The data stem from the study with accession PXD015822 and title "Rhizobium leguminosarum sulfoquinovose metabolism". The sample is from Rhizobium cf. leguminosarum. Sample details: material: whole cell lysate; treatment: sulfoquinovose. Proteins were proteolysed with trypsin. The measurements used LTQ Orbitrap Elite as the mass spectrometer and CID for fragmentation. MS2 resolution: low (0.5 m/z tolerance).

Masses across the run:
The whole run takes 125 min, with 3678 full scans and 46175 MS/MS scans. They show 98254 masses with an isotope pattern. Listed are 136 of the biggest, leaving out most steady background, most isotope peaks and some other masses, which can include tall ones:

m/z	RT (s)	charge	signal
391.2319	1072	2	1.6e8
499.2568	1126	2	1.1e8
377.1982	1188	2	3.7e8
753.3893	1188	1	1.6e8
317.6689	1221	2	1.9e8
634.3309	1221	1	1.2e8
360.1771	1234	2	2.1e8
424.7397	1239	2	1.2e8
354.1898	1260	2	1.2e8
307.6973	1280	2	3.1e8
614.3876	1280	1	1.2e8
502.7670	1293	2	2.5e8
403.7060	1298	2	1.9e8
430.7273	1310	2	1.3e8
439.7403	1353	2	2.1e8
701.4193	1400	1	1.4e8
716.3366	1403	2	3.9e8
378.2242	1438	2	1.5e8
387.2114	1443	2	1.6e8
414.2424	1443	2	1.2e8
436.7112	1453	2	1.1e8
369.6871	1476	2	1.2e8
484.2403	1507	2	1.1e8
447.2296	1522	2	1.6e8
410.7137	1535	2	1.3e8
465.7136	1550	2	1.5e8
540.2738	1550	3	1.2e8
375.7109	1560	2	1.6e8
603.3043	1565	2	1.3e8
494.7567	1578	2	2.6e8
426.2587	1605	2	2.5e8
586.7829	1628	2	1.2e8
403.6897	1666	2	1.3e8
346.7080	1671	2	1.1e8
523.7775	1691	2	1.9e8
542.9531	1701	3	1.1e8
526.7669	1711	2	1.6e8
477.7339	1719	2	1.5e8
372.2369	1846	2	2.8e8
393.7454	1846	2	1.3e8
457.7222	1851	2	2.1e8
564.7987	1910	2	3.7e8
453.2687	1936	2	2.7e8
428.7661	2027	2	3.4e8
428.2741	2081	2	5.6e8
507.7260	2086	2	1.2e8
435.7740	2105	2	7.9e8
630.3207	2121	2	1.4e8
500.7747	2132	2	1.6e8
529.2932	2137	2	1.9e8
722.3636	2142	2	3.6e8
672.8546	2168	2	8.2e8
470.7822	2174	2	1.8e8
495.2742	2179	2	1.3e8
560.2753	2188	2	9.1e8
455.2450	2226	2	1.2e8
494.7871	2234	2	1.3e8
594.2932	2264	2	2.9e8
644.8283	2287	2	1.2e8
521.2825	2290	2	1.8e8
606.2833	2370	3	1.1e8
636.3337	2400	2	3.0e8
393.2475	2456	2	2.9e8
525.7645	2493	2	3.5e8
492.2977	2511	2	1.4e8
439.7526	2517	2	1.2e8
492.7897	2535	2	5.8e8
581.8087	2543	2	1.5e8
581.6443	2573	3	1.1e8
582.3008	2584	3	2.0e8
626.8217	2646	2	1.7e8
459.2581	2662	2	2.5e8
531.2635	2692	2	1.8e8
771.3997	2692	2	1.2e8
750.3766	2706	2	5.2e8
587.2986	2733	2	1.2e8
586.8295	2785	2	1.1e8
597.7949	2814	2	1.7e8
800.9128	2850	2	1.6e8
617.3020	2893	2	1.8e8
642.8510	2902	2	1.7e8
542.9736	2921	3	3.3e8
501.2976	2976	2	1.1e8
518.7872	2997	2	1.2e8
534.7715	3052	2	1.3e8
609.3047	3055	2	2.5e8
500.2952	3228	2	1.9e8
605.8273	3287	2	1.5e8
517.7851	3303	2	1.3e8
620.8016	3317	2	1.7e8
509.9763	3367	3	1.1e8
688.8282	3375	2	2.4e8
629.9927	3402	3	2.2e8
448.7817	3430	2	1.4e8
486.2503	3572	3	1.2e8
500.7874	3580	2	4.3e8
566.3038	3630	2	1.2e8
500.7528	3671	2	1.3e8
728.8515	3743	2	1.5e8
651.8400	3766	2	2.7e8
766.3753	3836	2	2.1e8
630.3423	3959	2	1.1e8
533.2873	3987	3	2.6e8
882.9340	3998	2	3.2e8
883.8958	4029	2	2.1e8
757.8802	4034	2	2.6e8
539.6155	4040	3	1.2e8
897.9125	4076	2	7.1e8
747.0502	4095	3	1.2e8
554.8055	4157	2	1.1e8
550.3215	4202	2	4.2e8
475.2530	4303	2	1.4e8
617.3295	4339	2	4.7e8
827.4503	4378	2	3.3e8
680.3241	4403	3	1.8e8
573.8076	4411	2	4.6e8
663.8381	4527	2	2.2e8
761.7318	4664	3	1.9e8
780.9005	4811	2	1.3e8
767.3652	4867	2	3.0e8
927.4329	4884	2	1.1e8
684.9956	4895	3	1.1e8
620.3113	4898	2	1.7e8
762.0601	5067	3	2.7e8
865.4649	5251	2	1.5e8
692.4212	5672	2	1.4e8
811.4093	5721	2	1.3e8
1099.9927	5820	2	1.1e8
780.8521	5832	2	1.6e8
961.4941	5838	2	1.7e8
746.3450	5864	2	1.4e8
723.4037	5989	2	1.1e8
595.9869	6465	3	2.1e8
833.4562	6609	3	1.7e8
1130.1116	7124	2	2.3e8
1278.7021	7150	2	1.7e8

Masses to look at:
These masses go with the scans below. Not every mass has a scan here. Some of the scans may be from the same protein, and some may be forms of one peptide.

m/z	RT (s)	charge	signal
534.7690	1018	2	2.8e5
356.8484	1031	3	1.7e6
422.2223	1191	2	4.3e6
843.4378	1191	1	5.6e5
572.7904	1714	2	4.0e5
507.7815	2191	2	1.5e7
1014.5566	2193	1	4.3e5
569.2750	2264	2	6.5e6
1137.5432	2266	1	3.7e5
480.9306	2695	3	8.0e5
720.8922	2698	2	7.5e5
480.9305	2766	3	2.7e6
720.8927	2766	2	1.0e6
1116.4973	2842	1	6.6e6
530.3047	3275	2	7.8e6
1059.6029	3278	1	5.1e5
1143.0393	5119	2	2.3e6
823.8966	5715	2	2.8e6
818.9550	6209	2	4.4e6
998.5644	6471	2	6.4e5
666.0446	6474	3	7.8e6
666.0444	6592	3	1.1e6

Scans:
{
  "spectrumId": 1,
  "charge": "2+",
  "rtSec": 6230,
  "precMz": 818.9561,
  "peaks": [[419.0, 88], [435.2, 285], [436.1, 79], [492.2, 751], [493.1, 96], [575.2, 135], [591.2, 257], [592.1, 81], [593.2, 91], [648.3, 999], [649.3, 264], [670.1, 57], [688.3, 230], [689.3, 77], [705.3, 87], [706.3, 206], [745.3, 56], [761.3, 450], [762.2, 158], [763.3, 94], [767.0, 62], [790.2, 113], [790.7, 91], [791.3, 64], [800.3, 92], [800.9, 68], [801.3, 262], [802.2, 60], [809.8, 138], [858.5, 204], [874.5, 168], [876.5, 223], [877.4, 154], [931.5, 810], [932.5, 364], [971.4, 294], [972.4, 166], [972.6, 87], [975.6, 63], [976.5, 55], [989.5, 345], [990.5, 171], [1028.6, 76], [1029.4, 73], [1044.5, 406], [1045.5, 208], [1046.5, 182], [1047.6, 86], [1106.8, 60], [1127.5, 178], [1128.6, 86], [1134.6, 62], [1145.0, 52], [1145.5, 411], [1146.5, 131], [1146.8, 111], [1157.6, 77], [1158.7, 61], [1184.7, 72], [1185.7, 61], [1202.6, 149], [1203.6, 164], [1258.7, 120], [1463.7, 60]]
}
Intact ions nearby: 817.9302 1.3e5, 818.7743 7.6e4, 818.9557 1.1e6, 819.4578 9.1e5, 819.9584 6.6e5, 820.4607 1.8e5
Interpreted peaks:
m/z 435.2: y3 +PYR
m/z 492.2: y4 +G
m/z 591.2: y5 +V
m/z 648.3: y6 +G
m/z 761.3: y7 +I
m/z 874.5: y8 +L
m/z 931.5: y9 +G
m/z 1044.5: y10 +L
m/z 1157.6: y11 +I
m/z 1258.7: y12 +T
m/z 593.2: b6
m/z 706.3: b7 +L
m/z 763.3: b8 +G
m/z 876.5: b9 +L
m/z 989.5: b10 +I
m/z 1046.5: b11 +G
m/z 1145.5: b12 +V
m/z 1202.6: b13 +G
m/z 575.2: b6-H2O
m/z 688.3: b7-H2O
m/z 745.3: b8-H2O
m/z 858.5: b9-H2O
m/z 971.4: b10-H2O
m/z 1028.6: b11-H2O
m/z 1127.5: b12-H2O
m/z 1184.7: b13-H2O
m/z 809.8: p-H2O^2+
m/z 436.1: y3 13C
m/z 493.1: y4 13C
m/z 592.1: y5 13C
m/z 649.3: y6 13C
m/z 762.2: y7 13C
m/z 877.4: b9 13C
m/z 932.5: y9 13C
m/z 972.4: b10-H2O 13C
m/z 990.5: b10 13C
m/z 1045.5: y10 13C
m/z 1047.6: b11 13C
m/z 1128.6: b12-H2O 13C
m/z 1146.5: b12 13C
m/z 1158.7: y11 13C
m/z 1185.7: b13-H2O 13C
Interpretation: ASGYTILGLIGVGPYR 0.99

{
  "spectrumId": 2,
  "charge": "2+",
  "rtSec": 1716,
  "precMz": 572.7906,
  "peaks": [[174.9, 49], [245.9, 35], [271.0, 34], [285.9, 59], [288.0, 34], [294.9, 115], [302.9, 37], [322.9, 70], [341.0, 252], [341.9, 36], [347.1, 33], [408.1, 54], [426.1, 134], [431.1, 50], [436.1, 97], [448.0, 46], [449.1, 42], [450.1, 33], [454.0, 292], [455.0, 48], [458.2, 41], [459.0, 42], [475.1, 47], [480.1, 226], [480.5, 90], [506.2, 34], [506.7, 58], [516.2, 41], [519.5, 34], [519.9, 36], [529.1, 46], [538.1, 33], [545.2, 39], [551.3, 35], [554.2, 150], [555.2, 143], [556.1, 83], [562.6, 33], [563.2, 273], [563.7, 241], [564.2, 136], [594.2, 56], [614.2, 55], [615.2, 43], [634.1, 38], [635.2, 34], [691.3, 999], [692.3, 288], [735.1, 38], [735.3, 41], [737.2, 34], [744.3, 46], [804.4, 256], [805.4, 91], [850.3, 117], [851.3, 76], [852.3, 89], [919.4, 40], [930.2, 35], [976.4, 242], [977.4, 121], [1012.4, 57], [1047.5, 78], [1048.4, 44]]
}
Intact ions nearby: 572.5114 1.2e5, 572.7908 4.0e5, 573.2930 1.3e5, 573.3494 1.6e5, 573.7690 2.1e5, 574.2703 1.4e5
Interpreted peaks:
m/z 174.9: y1 +R
m/z 431.1: y4 +GAQ
m/z 594.2: y5 +Y
m/z 691.3: y6 +P
m/z 804.4: y7 +L
m/z 919.4: y8 +D
m/z 976.4: y9 +G
m/z 1047.5: y10 +A
m/z 341.0: b4
m/z 454.0: b5 +L
m/z 551.3: b6 +P
m/z 436.1: b5-H2O
m/z 563.7: p-H2O^2+
m/z 455.0: b5 13C
m/z 692.3: y6 13C
m/z 805.4: y7 13C
m/z 977.4: y9 13C
m/z 1048.4: y10 13C
Interpretation: PAGDLPYGAQR 0.99

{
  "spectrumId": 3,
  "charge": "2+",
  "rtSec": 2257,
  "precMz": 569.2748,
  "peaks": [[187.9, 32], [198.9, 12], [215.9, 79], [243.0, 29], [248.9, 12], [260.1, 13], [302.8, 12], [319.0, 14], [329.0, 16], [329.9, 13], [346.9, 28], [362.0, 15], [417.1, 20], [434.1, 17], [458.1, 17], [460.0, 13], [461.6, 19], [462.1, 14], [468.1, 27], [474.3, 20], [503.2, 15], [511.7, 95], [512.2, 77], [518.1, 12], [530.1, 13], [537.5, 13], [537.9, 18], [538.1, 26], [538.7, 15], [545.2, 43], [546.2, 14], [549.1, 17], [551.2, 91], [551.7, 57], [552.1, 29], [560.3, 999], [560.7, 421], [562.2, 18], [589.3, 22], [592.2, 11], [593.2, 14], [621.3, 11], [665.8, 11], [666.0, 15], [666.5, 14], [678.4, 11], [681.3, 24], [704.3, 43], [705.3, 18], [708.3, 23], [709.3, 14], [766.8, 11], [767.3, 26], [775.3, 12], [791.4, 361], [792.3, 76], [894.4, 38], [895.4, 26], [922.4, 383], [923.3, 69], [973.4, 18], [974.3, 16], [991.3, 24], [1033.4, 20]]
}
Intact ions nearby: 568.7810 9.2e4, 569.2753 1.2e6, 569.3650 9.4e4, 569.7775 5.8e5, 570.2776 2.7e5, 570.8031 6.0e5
Interpreted peaks:
m/z 589.3: y5
m/z 704.3: y6 +D
m/z 791.4: y7 +S
m/z 922.4: y8 +M
m/z 512.2: y9^2+ +T
m/z 215.9: b2 +NT
m/z 346.9: b3 +M
m/z 991.3: b9
m/z 243.0: y2-NH3
m/z 417.1: b4-NH3
m/z 187.9: a2
m/z 560.3: p-H2O^2+
m/z 705.3: y6 13C
m/z 792.3: y7 13C
m/z 923.3: y8 13C
Interpretation: NTMSDDTLLK 0.99

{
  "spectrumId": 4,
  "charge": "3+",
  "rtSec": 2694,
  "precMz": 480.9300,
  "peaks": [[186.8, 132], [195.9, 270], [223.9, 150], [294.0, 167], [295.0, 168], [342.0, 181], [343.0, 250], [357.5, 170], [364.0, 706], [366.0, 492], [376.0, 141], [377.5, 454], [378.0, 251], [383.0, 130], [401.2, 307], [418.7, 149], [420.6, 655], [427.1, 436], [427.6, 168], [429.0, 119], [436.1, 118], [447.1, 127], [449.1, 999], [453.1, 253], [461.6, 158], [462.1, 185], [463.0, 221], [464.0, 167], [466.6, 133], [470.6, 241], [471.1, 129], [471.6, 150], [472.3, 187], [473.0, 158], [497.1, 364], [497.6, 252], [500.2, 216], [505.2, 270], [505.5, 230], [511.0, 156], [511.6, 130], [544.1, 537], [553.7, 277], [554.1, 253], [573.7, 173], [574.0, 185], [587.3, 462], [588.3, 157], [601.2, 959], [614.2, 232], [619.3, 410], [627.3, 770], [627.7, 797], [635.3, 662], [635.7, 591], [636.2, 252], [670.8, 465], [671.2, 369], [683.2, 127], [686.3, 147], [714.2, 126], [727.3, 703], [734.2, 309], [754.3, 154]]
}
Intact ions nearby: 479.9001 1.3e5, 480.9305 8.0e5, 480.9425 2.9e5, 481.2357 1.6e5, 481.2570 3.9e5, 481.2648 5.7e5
Interpreted peaks:
m/z 447.1: y5
m/z 544.1: y6 +P
m/z 601.2: y7 +G
m/z 714.2: y8 +I
m/z 500.2: y11^2+ +TAL
m/z 727.3: b7
m/z 364.0: b7^2+
m/z 420.6: b8^2+ +I
m/z 449.1: b9^2+ +G
m/z 619.3: b13^2+
m/z 614.2: b6 or y13^2+
Interpretation: RGDITALIGPN[+0.9840]GAGK 0.90

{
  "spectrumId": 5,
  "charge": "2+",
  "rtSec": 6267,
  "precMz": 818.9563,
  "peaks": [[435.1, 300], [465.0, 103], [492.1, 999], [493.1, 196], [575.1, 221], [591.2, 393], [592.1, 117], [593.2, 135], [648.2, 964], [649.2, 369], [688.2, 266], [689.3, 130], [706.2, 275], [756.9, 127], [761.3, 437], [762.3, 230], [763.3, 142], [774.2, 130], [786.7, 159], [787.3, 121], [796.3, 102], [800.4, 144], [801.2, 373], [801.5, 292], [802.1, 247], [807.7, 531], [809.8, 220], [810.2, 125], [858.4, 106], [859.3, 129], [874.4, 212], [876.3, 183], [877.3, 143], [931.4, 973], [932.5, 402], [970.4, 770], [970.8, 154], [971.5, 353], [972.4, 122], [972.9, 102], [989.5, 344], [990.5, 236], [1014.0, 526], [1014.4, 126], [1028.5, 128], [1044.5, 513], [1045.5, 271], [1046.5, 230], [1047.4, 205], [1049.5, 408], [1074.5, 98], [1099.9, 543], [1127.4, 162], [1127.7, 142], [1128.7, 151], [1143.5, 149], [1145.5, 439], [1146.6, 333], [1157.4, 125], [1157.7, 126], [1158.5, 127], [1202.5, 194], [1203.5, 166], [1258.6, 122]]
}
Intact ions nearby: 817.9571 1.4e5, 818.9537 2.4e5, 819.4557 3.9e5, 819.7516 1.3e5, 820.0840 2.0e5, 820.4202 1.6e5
Same precursor as scan 1. Recurring here: scan 1's y5, y6, y7, y8, y9, y10, y11 and y12.
Interpreted peaks:
m/z 435.1: y3 +PYR
m/z 492.1: y4 +G
m/z 591.2: y5 +V
m/z 648.2: y6 +G
m/z 761.3: y7 +I
m/z 874.4: y8 +L
m/z 931.4: y9 +G
m/z 1044.5: y10 +L
m/z 1157.7: y11 +I
m/z 1258.6: y12 +T
m/z 593.2: b6
m/z 706.2: b7 +L
m/z 876.3: b9 +GL
m/z 989.5: b10 +I
m/z 1145.5: b12 +GV
m/z 1202.5: b13 +G
m/z 575.1: b6-H2O
m/z 688.2: b7-H2O
m/z 858.4: b9-H2O
m/z 1028.5: b11-H2O
m/z 1127.4: b12-H2O
m/z 809.8: p-H2O^2+
m/z 493.1: y4 13C
m/z 592.1: y5 13C
m/z 649.2: y6 13C
m/z 689.3: b7-H2O 13C
m/z 762.3: y7 13C
m/z 932.5: y9 13C
m/z 990.5: b10 13C
m/z 1045.5: y10 13C
m/z 1146.6: b12 13C
m/z 1203.5: b13 13C
Interpretation: ASGYTILGLIGVGPYR 0.99

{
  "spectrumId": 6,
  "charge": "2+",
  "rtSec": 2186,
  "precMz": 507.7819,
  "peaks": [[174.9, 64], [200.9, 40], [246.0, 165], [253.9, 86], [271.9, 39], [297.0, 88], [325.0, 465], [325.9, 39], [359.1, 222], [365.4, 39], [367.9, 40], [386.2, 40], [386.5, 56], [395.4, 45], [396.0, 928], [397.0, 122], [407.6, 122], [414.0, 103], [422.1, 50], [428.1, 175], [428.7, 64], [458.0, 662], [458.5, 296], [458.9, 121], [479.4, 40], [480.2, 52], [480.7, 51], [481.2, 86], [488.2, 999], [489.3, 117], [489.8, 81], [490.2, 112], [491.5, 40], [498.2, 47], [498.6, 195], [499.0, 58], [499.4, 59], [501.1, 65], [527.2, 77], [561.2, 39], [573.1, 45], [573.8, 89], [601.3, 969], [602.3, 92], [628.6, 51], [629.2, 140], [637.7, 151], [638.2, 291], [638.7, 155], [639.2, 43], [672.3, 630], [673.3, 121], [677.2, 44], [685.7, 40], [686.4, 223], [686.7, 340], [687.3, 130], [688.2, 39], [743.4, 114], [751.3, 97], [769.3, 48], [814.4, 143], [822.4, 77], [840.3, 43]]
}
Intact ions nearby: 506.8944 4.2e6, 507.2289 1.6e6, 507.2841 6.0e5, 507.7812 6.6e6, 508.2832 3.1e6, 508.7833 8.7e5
Interpreted peaks:
m/z 174.9: y1 +R
m/z 246.0: y2 +A
m/z 359.1: y3 +L
m/z 488.2: y4 +E
m/z 601.3: y5 +I
m/z 672.3: y6 +A
m/z 743.4: y7 +A
m/z 814.4: y8 +A
m/z 407.6: y8^2+
m/z 200.9: b2 +EA
m/z 271.9: b3 +A
m/z 414.0: b5 +AA
m/z 527.2: b6 +I
m/z 769.3: b8 +EL
m/z 840.3: b9 +A
m/z 325.0: b4-H2O
m/z 396.0: b5-H2O
m/z 638.2: b7-H2O
m/z 751.3: b8-H2O
m/z 822.4: b9-H2O
m/z 386.2: a5
m/z 498.6: p-H2O^2+
m/z 397.0: b5-H2O 13C
m/z 489.3: y4 13C
m/z 602.3: y5 13C
m/z 673.3: y6 13C
Interpretation: EAAAAIELAR 0.99

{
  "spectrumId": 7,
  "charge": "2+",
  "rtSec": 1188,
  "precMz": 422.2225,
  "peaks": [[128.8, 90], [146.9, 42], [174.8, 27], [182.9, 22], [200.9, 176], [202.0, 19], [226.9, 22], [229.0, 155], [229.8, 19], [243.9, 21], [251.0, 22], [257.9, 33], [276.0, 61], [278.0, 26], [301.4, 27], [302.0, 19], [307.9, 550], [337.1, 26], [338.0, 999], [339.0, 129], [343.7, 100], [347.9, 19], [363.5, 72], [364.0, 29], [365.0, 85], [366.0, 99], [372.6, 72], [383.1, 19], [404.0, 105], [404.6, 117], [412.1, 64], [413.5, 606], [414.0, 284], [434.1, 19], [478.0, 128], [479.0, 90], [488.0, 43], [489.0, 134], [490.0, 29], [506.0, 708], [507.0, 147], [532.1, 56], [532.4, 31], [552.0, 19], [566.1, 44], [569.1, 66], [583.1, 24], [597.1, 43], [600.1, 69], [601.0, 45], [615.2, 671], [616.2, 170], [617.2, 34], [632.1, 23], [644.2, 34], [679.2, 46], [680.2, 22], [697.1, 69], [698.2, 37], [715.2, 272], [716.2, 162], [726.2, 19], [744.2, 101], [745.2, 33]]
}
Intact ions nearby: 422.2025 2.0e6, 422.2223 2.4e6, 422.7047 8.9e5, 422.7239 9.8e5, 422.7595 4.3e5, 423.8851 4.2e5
Interpreted peaks:
m/z 146.9: y1 +K
m/z 278.0: y2 +M
m/z 365.0: y3 +S
m/z 478.0: y4 +L
m/z 615.2: y5 +H
m/z 307.9: y5^2+
m/z 744.2: y6 +E
m/z 229.0: b2 +VE
m/z 366.0: b3 +H
m/z 566.1: b5 +LS
m/z 697.1: b6 +M
m/z 597.1: y5-H2O
m/z 726.2: y6-H2O
m/z 679.2: b6-H2O
m/z 200.9: a2
m/z 338.0: a3
m/z 413.5: p-H2O^2+
m/z 616.2: y5 13C
m/z 680.2: b6-H2O 13C
m/z 698.2: b6 13C
m/z 745.2: y6 13C
Interpretation: VEHLSMK 0.99

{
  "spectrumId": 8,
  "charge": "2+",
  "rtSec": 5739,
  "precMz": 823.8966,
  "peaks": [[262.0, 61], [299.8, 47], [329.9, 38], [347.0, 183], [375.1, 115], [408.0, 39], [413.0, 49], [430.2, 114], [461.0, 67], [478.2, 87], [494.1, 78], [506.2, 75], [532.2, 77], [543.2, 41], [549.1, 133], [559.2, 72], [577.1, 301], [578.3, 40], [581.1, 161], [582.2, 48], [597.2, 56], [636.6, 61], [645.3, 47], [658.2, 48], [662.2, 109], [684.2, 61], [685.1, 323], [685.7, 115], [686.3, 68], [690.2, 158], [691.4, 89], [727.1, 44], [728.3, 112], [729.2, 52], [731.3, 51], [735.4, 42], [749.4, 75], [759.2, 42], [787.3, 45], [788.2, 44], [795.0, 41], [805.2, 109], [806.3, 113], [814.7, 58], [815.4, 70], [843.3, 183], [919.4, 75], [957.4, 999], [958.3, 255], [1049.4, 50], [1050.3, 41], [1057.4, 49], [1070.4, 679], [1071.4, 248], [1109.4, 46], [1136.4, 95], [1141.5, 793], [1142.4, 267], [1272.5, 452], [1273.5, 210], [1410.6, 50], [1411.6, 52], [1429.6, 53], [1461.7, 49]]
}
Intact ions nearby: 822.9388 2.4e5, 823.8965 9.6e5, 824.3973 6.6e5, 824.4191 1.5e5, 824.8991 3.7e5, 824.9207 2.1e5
Interpreted peaks:
m/z 347.0: y3 +EAK
m/z 494.1: y4 +F
m/z 581.1: y5 +S
m/z 728.3: y6 +F
m/z 843.3: y7 +D
m/z 957.4: y8 +N
m/z 1070.4: y9 +I
m/z 1141.5: y10 +A
m/z 1272.5: y11 +M
m/z 636.6: y11^2+
m/z 262.0: b3 +FGG
m/z 375.1: b4 +L
m/z 506.2: b5 +M
m/z 577.1: b6 +A
m/z 690.2: b7 +I
m/z 919.4: b9 +ND
m/z 1429.6: b13
m/z 559.2: b6-H2O
m/z 787.3: b8-NH3
m/z 1049.4: b10-NH3
m/z 1136.4: b11-NH3
m/z 1411.6: b13-H2O
m/z 478.2: a5
m/z 549.1: a6
m/z 662.2: a7
m/z 578.3: b6 13C
m/z 582.2: y5 13C
m/z 729.2: y6 13C
m/z 958.3: y8 13C
m/z 1050.3: b10-NH3 13C
m/z 1071.4: y9 13C
m/z 1142.4: y10 13C
m/z 1273.5: y11 13C
Interpretation: FGGLMAINDFSFEAK 0.99

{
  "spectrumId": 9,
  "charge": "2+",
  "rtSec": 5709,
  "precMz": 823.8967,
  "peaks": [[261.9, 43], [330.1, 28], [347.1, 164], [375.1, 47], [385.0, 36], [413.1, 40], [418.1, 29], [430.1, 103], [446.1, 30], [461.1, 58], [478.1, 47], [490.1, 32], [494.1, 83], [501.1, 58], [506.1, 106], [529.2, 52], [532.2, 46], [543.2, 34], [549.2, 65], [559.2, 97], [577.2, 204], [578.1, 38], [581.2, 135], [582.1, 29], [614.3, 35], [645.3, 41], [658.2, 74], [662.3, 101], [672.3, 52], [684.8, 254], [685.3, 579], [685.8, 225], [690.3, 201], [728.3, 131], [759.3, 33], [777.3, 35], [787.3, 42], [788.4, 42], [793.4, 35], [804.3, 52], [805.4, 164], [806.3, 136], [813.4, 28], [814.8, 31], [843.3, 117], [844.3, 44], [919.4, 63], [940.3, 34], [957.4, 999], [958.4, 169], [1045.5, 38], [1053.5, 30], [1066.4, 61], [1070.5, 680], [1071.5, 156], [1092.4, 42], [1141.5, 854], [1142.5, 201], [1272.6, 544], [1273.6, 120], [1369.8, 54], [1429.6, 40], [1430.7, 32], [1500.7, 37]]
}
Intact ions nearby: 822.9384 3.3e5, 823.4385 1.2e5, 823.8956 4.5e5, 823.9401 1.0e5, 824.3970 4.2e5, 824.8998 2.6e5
Same precursor as scan 8. The peaks in common include scan 8's y4, y5, y6, y7, y8, y9, y10 and y11.
Interpreted peaks:
m/z 347.1: y3 +EAK
m/z 494.1: y4 +F
m/z 581.2: y5 +S
m/z 728.3: y6 +F
m/z 843.3: y7 +D
m/z 957.4: y8 +N
m/z 1070.5: y9 +I
m/z 1141.5: y10 +A
m/z 1272.6: y11 +M
m/z 261.9: b3 +FGG
m/z 375.1: b4 +L
m/z 506.1: b5 +M
m/z 577.2: b6 +A
m/z 690.3: b7 +I
m/z 804.3: b8 +N
m/z 919.4: b9 +D
m/z 1066.4: b10 +F
m/z 1429.6: b13 +SFE
m/z 1500.7: b14 +A
m/z 330.1: y3-NH3
m/z 940.3: y8-NH3
m/z 559.2: b6-H2O
m/z 672.3: b7-H2O
m/z 787.3: b8-NH3
m/z 478.1: a5
m/z 549.2: a6
m/z 662.3: a7
m/z 684.8: y12-H2O^2+ or y12-NH3^2+
m/z 578.1: b6 13C
m/z 582.1: y5 13C
m/z 844.3: y7 13C
m/z 958.4: y8 13C
m/z 1071.5: y9 13C
m/z 1142.5: y10 13C
m/z 1273.6: y11 13C
m/z 1430.7: b13 13C
Interpretation: FGGLMAINDFSFEAK 0.99

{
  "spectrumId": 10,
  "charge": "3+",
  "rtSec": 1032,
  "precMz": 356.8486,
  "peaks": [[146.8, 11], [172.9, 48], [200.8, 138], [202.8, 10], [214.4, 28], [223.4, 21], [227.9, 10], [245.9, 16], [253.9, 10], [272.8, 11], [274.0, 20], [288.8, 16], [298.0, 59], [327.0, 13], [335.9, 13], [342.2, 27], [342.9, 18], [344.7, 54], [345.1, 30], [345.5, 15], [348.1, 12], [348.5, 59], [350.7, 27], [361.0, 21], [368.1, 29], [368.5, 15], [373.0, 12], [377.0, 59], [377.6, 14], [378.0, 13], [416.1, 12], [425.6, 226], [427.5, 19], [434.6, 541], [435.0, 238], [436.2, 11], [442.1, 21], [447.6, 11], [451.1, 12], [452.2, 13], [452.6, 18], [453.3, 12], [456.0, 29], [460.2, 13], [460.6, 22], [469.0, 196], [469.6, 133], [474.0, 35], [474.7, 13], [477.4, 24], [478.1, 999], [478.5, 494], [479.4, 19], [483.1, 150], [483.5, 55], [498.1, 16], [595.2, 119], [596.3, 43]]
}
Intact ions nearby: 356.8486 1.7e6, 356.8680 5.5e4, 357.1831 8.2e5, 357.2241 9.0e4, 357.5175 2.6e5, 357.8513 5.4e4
Interpreted peaks:
m/z 595.2: y5
m/z 348.5: y6^2+ +T
m/z 377.0: y7^2+ +G
m/z 434.6: y8^2+ +D
m/z 478.1: y9^2+ +S
m/z 200.8: b2 +IS
m/z 474.0: b5 +DGT
m/z 425.6: y8-H2O^2+
m/z 469.0: y9-H2O^2+
m/z 172.9: a2
m/z 596.3: y5 13C
Interpretation: ISDGTPDHVK 0.99

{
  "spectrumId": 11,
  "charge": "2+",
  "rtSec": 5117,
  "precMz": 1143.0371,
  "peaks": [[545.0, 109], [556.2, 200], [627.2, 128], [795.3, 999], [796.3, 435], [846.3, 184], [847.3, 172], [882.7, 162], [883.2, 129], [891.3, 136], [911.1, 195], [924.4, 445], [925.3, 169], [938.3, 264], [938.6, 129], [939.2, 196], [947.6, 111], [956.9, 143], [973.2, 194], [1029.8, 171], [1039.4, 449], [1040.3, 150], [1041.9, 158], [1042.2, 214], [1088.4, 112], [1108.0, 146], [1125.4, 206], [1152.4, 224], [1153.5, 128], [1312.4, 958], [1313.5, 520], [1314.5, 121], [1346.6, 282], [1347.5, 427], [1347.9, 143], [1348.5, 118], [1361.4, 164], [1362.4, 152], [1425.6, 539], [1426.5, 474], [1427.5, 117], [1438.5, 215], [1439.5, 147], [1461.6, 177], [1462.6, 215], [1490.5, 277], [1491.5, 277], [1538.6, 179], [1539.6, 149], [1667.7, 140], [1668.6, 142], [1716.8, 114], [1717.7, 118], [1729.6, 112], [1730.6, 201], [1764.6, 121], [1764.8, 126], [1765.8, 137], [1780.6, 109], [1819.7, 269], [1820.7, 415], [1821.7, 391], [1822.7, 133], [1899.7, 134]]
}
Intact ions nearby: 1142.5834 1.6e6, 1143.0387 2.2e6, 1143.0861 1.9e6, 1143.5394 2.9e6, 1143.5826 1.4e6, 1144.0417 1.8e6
Interpreted peaks:
m/z 556.2: y5
m/z 627.2: y6 +A
m/z 795.3: y8 +PA
m/z 924.4: y9 +E
m/z 1039.4: y10 +D
m/z 1152.4: y11 +L
m/z 1312.4: y12 +C[+57.0215]
m/z 1425.6: y13 +L
m/z 1538.6: y14 +L
m/z 1667.7: y15 +E
m/z 1764.8: y16 +P
m/z 1041.9: y19^2+ +C[+57.0215]TG
m/z 973.2: b9
m/z 1361.4: b12 +C[+57.0215]LD
m/z 1490.5: b13 +E
m/z 1729.6: b16 +PAA
m/z 1899.7: b18 +GL
m/z 796.3: y8 13C
m/z 925.3: y9 13C
m/z 1040.3: y10 13C
m/z 1153.5: y11 13C
m/z 1313.5: y12 13C
m/z 1362.4: b12 13C
m/z 1426.5: y13 13C
m/z 1491.5: b13 13C
m/z 1539.6: y14 13C
m/z 1668.6: y15 13C
m/z 1765.8: y16 13C
Interpretation: AMC[+57.0215]TGPELLC[+57.0215]LDEPAAGLNPR 0.99

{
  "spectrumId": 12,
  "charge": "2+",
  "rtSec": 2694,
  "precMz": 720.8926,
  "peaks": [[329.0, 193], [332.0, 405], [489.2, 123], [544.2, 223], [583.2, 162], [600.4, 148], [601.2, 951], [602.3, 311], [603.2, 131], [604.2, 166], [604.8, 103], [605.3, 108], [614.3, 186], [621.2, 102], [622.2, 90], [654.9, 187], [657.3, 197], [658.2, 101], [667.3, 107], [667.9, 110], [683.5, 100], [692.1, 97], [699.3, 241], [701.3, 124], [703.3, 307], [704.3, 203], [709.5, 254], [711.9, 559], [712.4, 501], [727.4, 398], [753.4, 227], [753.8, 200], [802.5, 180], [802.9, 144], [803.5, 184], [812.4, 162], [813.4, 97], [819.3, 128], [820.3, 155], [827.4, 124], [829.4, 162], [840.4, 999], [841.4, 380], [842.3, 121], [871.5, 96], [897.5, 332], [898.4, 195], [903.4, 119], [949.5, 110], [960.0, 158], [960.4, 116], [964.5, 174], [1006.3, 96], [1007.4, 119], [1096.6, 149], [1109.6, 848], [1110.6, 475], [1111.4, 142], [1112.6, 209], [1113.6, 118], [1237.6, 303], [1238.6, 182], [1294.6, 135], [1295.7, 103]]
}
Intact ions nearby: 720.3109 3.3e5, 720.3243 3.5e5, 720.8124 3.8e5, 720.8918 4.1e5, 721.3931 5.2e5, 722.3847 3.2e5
The same neutral mass as scan 4, at another charge and at about the same time. Recurring here: that scan's b7, y6 and y7.
Interpreted peaks:
m/z 332.0: y4
m/z 544.2: y6 +PN[+0.9840]
m/z 601.2: y7 +G
m/z 827.4: y9 +LI
m/z 898.4: y10 +A
m/z 1112.6: y12 +IT
m/z 329.0: b3 +RGD
m/z 614.3: b6 +ITA
m/z 727.4: b7 +L
m/z 840.4: b8 +I
m/z 897.5: b9 +G
m/z 1109.6: b11 +PN[+0.9840]
m/z 1237.6: b13 +GA
m/z 1294.6: b14 +G
m/z 812.4: a8
m/z 711.9: p-H2O^2+
m/z 602.3: y7 13C
m/z 841.4: b8 13C
m/z 1110.6: b11 13C
m/z 1113.6: y12 13C
m/z 1238.6: b13 13C
m/z 1295.7: b14 13C
Interpretation: RGDITALIGPN[+0.9840]GAGK 0.99

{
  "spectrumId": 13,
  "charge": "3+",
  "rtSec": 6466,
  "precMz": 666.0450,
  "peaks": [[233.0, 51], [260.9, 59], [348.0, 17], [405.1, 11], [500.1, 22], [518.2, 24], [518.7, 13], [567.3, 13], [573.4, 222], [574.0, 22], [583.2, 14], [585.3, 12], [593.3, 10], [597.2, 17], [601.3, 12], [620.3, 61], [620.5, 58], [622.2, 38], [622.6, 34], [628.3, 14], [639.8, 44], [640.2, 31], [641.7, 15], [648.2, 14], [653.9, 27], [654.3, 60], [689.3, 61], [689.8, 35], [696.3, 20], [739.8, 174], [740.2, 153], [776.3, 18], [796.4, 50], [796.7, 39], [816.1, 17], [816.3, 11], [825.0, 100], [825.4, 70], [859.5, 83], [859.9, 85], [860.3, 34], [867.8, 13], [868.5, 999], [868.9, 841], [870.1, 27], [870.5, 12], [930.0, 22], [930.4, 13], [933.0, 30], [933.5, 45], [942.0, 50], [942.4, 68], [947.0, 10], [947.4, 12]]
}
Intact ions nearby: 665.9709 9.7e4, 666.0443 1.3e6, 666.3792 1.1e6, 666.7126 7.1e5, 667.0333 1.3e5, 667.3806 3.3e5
Interpreted peaks:
m/z 639.8: y11^2+
m/z 739.8: y13^2+ +TV
m/z 796.4: y14^2+ +L
m/z 825.0: y15^2+ +G
m/z 942.0: y17^2+ +FS
m/z 518.2: b5
m/z 573.4: y16-H2O^3+
m/z 859.5: b16-H2O^2+ or y16-H2O^2+
m/z 868.5: y16^2+ or b16^2+
Interpretation: LFSGLTVLENLLVAQHNK 0.99

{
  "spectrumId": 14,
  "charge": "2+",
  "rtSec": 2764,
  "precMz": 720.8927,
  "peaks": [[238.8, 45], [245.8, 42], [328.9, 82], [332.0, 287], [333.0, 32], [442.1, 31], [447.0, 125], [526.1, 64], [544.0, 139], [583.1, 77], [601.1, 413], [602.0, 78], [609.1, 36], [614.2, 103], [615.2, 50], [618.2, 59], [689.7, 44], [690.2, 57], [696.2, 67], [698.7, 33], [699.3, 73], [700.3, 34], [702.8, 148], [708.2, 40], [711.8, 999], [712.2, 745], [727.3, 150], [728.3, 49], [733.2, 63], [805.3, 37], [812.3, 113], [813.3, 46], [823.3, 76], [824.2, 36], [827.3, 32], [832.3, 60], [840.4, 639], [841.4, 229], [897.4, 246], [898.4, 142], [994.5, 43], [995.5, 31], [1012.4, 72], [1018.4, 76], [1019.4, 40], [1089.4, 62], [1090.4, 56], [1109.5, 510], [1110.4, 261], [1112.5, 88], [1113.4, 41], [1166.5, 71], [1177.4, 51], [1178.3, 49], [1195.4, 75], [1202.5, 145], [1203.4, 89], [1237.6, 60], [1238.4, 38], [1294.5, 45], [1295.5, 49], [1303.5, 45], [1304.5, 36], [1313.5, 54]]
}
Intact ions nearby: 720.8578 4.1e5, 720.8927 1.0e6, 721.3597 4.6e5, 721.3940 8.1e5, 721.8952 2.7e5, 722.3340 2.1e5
Same precursor as scan 12. The peaks in common include that scan's b13, b14, y4, y6, y7, y9, y10 and y12.
Interpreted peaks:
m/z 332.0: y4
m/z 447.0: y5 +N[+0.9840]
m/z 544.0: y6 +P
m/z 601.1: y7 +G
m/z 827.3: y9 +LI
m/z 898.4: y10 +A
m/z 1112.5: y12 +IT
m/z 328.9: b3 +RGD
m/z 442.1: b4 +I
m/z 614.2: b6 +TA
m/z 727.3: b7 +L
m/z 840.4: b8 +I
m/z 897.4: b9 +G
m/z 994.5: b10 +P
m/z 1109.5: b11 +N[+0.9840]
m/z 1166.5: b12 +G
m/z 1237.6: b13 +A
m/z 1294.5: b14 +G
m/z 583.1: y7-H2O
m/z 696.2: y8-H2O
m/z 823.3: b8-NH3
m/z 699.3: a7
m/z 812.3: a8
m/z 711.8: p-H2O^2+
m/z 602.0: y7 13C
m/z 615.2: b6 13C
m/z 728.3: b7 13C
m/z 824.2: b8-NH3 13C
m/z 841.4: b8 13C
m/z 995.5: b10 13C
m/z 1110.4: b11 13C
m/z 1113.4: y12 13C
Interpretation: RGDITALIGPN[+0.9840]GAGK 0.99

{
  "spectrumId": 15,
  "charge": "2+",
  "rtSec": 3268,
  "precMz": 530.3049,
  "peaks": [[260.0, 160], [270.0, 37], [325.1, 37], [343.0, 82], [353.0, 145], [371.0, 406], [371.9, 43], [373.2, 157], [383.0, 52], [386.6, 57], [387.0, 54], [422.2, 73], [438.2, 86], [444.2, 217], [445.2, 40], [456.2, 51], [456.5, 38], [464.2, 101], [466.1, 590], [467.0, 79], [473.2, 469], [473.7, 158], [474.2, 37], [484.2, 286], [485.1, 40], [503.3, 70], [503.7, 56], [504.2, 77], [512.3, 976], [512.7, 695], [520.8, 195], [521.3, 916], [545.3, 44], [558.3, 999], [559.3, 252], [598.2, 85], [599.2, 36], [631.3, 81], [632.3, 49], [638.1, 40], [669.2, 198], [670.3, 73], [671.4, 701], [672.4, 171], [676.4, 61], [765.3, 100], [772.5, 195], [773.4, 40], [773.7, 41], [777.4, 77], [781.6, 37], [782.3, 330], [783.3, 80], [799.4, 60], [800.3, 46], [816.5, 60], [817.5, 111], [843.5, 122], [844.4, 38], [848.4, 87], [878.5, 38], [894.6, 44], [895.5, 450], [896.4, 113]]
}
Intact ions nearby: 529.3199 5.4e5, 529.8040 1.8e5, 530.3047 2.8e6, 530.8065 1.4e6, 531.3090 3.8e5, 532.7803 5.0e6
Interpreted peaks:
m/z 373.2: y3 +LLK
m/z 444.2: y4 +A
m/z 558.3: y5 +N
m/z 671.4: y6 +L
m/z 772.5: y7 +T
m/z 843.5: y8 +A
m/z 422.2: y8^2+
m/z 466.1: y9^2+ +S
m/z 800.3: b8
m/z 270.0: b3-H2O
m/z 371.0: b4-H2O
m/z 484.2: b5-H2O
m/z 598.2: b6-H2O
m/z 669.2: b7-H2O
m/z 782.3: b8-H2O
m/z 895.5: b9-H2O
m/z 260.0: a3
m/z 521.3: p-H2O^2+
m/z 371.9: b4-H2O 13C
m/z 445.2: y4 13C
m/z 485.1: b5-H2O 13C
m/z 559.3: y5 13C
m/z 672.4: y6 13C
m/z 773.4: y7 13C
m/z 844.4: y8 13C
Interpretation: ESATLNALLK 0.99

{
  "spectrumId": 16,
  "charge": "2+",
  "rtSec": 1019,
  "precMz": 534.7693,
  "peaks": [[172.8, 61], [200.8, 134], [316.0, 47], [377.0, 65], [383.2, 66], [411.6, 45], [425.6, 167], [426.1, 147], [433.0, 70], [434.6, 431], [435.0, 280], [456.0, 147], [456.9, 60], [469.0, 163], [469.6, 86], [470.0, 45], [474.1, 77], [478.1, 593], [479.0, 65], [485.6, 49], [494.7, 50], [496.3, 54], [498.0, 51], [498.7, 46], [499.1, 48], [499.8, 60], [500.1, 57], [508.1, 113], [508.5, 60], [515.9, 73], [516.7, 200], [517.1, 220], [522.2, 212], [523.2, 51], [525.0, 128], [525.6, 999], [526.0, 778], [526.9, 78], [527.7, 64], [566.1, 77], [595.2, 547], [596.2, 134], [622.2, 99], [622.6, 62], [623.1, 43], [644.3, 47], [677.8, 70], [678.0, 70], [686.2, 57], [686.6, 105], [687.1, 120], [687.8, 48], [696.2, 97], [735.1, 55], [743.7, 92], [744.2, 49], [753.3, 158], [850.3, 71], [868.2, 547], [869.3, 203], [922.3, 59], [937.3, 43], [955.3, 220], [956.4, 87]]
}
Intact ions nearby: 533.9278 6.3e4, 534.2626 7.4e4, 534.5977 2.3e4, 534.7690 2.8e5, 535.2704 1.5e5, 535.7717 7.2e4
Same neutral mass as scan 10, at another charge and at about the same time. Recurring here: scan 10's b5, y5, y8^2+ and y9^2+.
Interpreted peaks:
m/z 383.2: y3 +HVK
m/z 595.2: y5 +PD
m/z 696.2: y6 +T
m/z 753.3: y7 +G
m/z 868.2: y8 +D
m/z 434.6: y8^2+
m/z 955.3: y9 +S
m/z 478.1: y9^2+
m/z 316.0: b3 +ISD
m/z 474.1: b5 +GT
m/z 686.2: b7 +PD
m/z 922.3: b9 +HV
m/z 735.1: y7-H2O
m/z 850.3: y8-H2O
m/z 425.6: y8-H2O^2+
m/z 937.3: y9-H2O
m/z 456.0: b5-H2O
m/z 525.6: p-H2O^2+
m/z 456.9: b5-H2O 13C
m/z 596.2: y5 13C
m/z 869.3: y8 13C
m/z 956.4: y9 13C
Interpretation: ISDGTPDHVK 0.99

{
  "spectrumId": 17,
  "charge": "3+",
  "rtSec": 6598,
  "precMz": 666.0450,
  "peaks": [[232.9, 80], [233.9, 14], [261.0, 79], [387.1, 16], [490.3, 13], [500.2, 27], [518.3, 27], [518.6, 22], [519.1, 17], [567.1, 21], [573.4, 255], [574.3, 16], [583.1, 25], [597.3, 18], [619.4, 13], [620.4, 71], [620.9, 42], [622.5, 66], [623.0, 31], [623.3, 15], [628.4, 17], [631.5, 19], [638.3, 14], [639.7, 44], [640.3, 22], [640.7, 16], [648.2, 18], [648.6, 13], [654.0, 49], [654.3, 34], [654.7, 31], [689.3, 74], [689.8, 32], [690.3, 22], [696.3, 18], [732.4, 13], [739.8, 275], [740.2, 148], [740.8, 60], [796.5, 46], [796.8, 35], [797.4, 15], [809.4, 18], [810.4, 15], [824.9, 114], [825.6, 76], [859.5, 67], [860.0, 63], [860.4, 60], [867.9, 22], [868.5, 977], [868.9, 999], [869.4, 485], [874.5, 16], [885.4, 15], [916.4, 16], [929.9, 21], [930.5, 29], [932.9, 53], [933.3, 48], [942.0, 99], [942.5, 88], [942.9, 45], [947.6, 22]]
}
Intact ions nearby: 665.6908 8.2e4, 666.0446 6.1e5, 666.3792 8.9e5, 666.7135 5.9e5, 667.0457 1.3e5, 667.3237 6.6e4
The same precursor as scan 13, but 2 min later. The peaks in common include scan 13's b5, y13^2+, y14^2+, y15^2+ and y17^2+.
Interpreted peaks:
m/z 739.8: y13^2+
m/z 796.5: y14^2+ +L
m/z 824.9: y15^2+ +G
m/z 942.0: y17^2+ +FS
m/z 518.3: b5
m/z 573.4: y16-H2O^3+
m/z 868.5: y16^2+ or b16^2+
Interpretation: LFSGLTVLENLLVAQHNK 0.99

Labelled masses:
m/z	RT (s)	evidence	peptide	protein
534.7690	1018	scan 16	ISDGTPDHVK	ABC transporter ATP-binding protein (A0A3S3XUI0)
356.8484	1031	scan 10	ISDGTPDHVK	ABC transporter ATP-binding protein (A0A3S3XUI0)
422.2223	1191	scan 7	VEHLSMK	ABC transporter ATP-binding protein (A0A3S3XUI0)
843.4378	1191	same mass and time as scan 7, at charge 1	VEHLSMK	ABC transporter ATP-binding protein (A0A3S3XUI0)
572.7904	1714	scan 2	PAGDLPYGAQR	ABC transporter ATP-binding protein (A0A3S3XUI0)
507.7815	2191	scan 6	EAAAAIELAR	ABC transporter ATP-binding protein (A0A3S3XUI0)
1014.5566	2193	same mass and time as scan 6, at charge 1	EAAAAIELAR	ABC transporter ATP-binding protein (A0A3S3XUI0)
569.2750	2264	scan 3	NTMSDDTLLK	ABC transporter ATP-binding protein (A0A3S3XUI0)
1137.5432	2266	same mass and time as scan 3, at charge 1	NTMSDDTLLK	ABC transporter ATP-binding protein (A0A3S3XUI0)
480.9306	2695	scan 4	RGDITALIGPN[+0.9840]GAGK	ABC transporter ATP-binding protein (A0A3S3XUI0)
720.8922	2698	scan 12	RGDITALIGPN[+0.9840]GAGK	ABC transporter ATP-binding protein (A0A3S3XUI0)
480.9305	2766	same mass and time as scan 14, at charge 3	RGDITALIGPN[+0.9840]GAGK	ABC transporter ATP-binding protein (A0A3S3XUI0)
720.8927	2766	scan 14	RGDITALIGPN[+0.9840]GAGK	ABC transporter ATP-binding protein (A0A3S3XUI0)
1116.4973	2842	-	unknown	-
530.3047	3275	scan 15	ESATLNALLK	ABC transporter ATP-binding protein (A0A3S3XUI0)
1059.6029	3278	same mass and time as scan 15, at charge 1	ESATLNALLK	ABC transporter ATP-binding protein (A0A3S3XUI0)
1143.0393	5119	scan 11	AMC[+57.0215]TGPELLC[+57.0215]LDEPAAGLNPR	ABC transporter ATP-binding protein (A0A3S3XUI0)
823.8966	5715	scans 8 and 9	FGGLMAINDFSFEAK	ABC transporter ATP-binding protein (A0A3S3XUI0)
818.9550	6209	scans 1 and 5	ASGYTILGLIGVGPYR	ABC transporter ATP-binding protein (A0A3S3XUI0)
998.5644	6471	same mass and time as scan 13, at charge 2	LFSGLTVLENLLVAQHNK	ABC transporter ATP-binding protein (A0A3S3XUI0)
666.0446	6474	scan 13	LFSGLTVLENLLVAQHNK	ABC transporter ATP-binding protein (A0A3S3XUI0)
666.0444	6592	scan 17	LFSGLTVLENLLVAQHNK	ABC transporter ATP-binding protein (A0A3S3XUI0)

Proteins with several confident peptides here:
- Scans 1, 2, 3, 4, 5, 6, 7, 8, 9, 10, 11, 12, 13, 14, 15, 16 and 17: 11 peptides of ABC transporter ATP-binding protein (ELI03_17070, A0A3S3XUI0, Rhizobium leguminosarum). These scans cover residues 6-52, 105-122, 126-141, 143-152, 167-177, 184-214 and 250-259 of its 291 residues.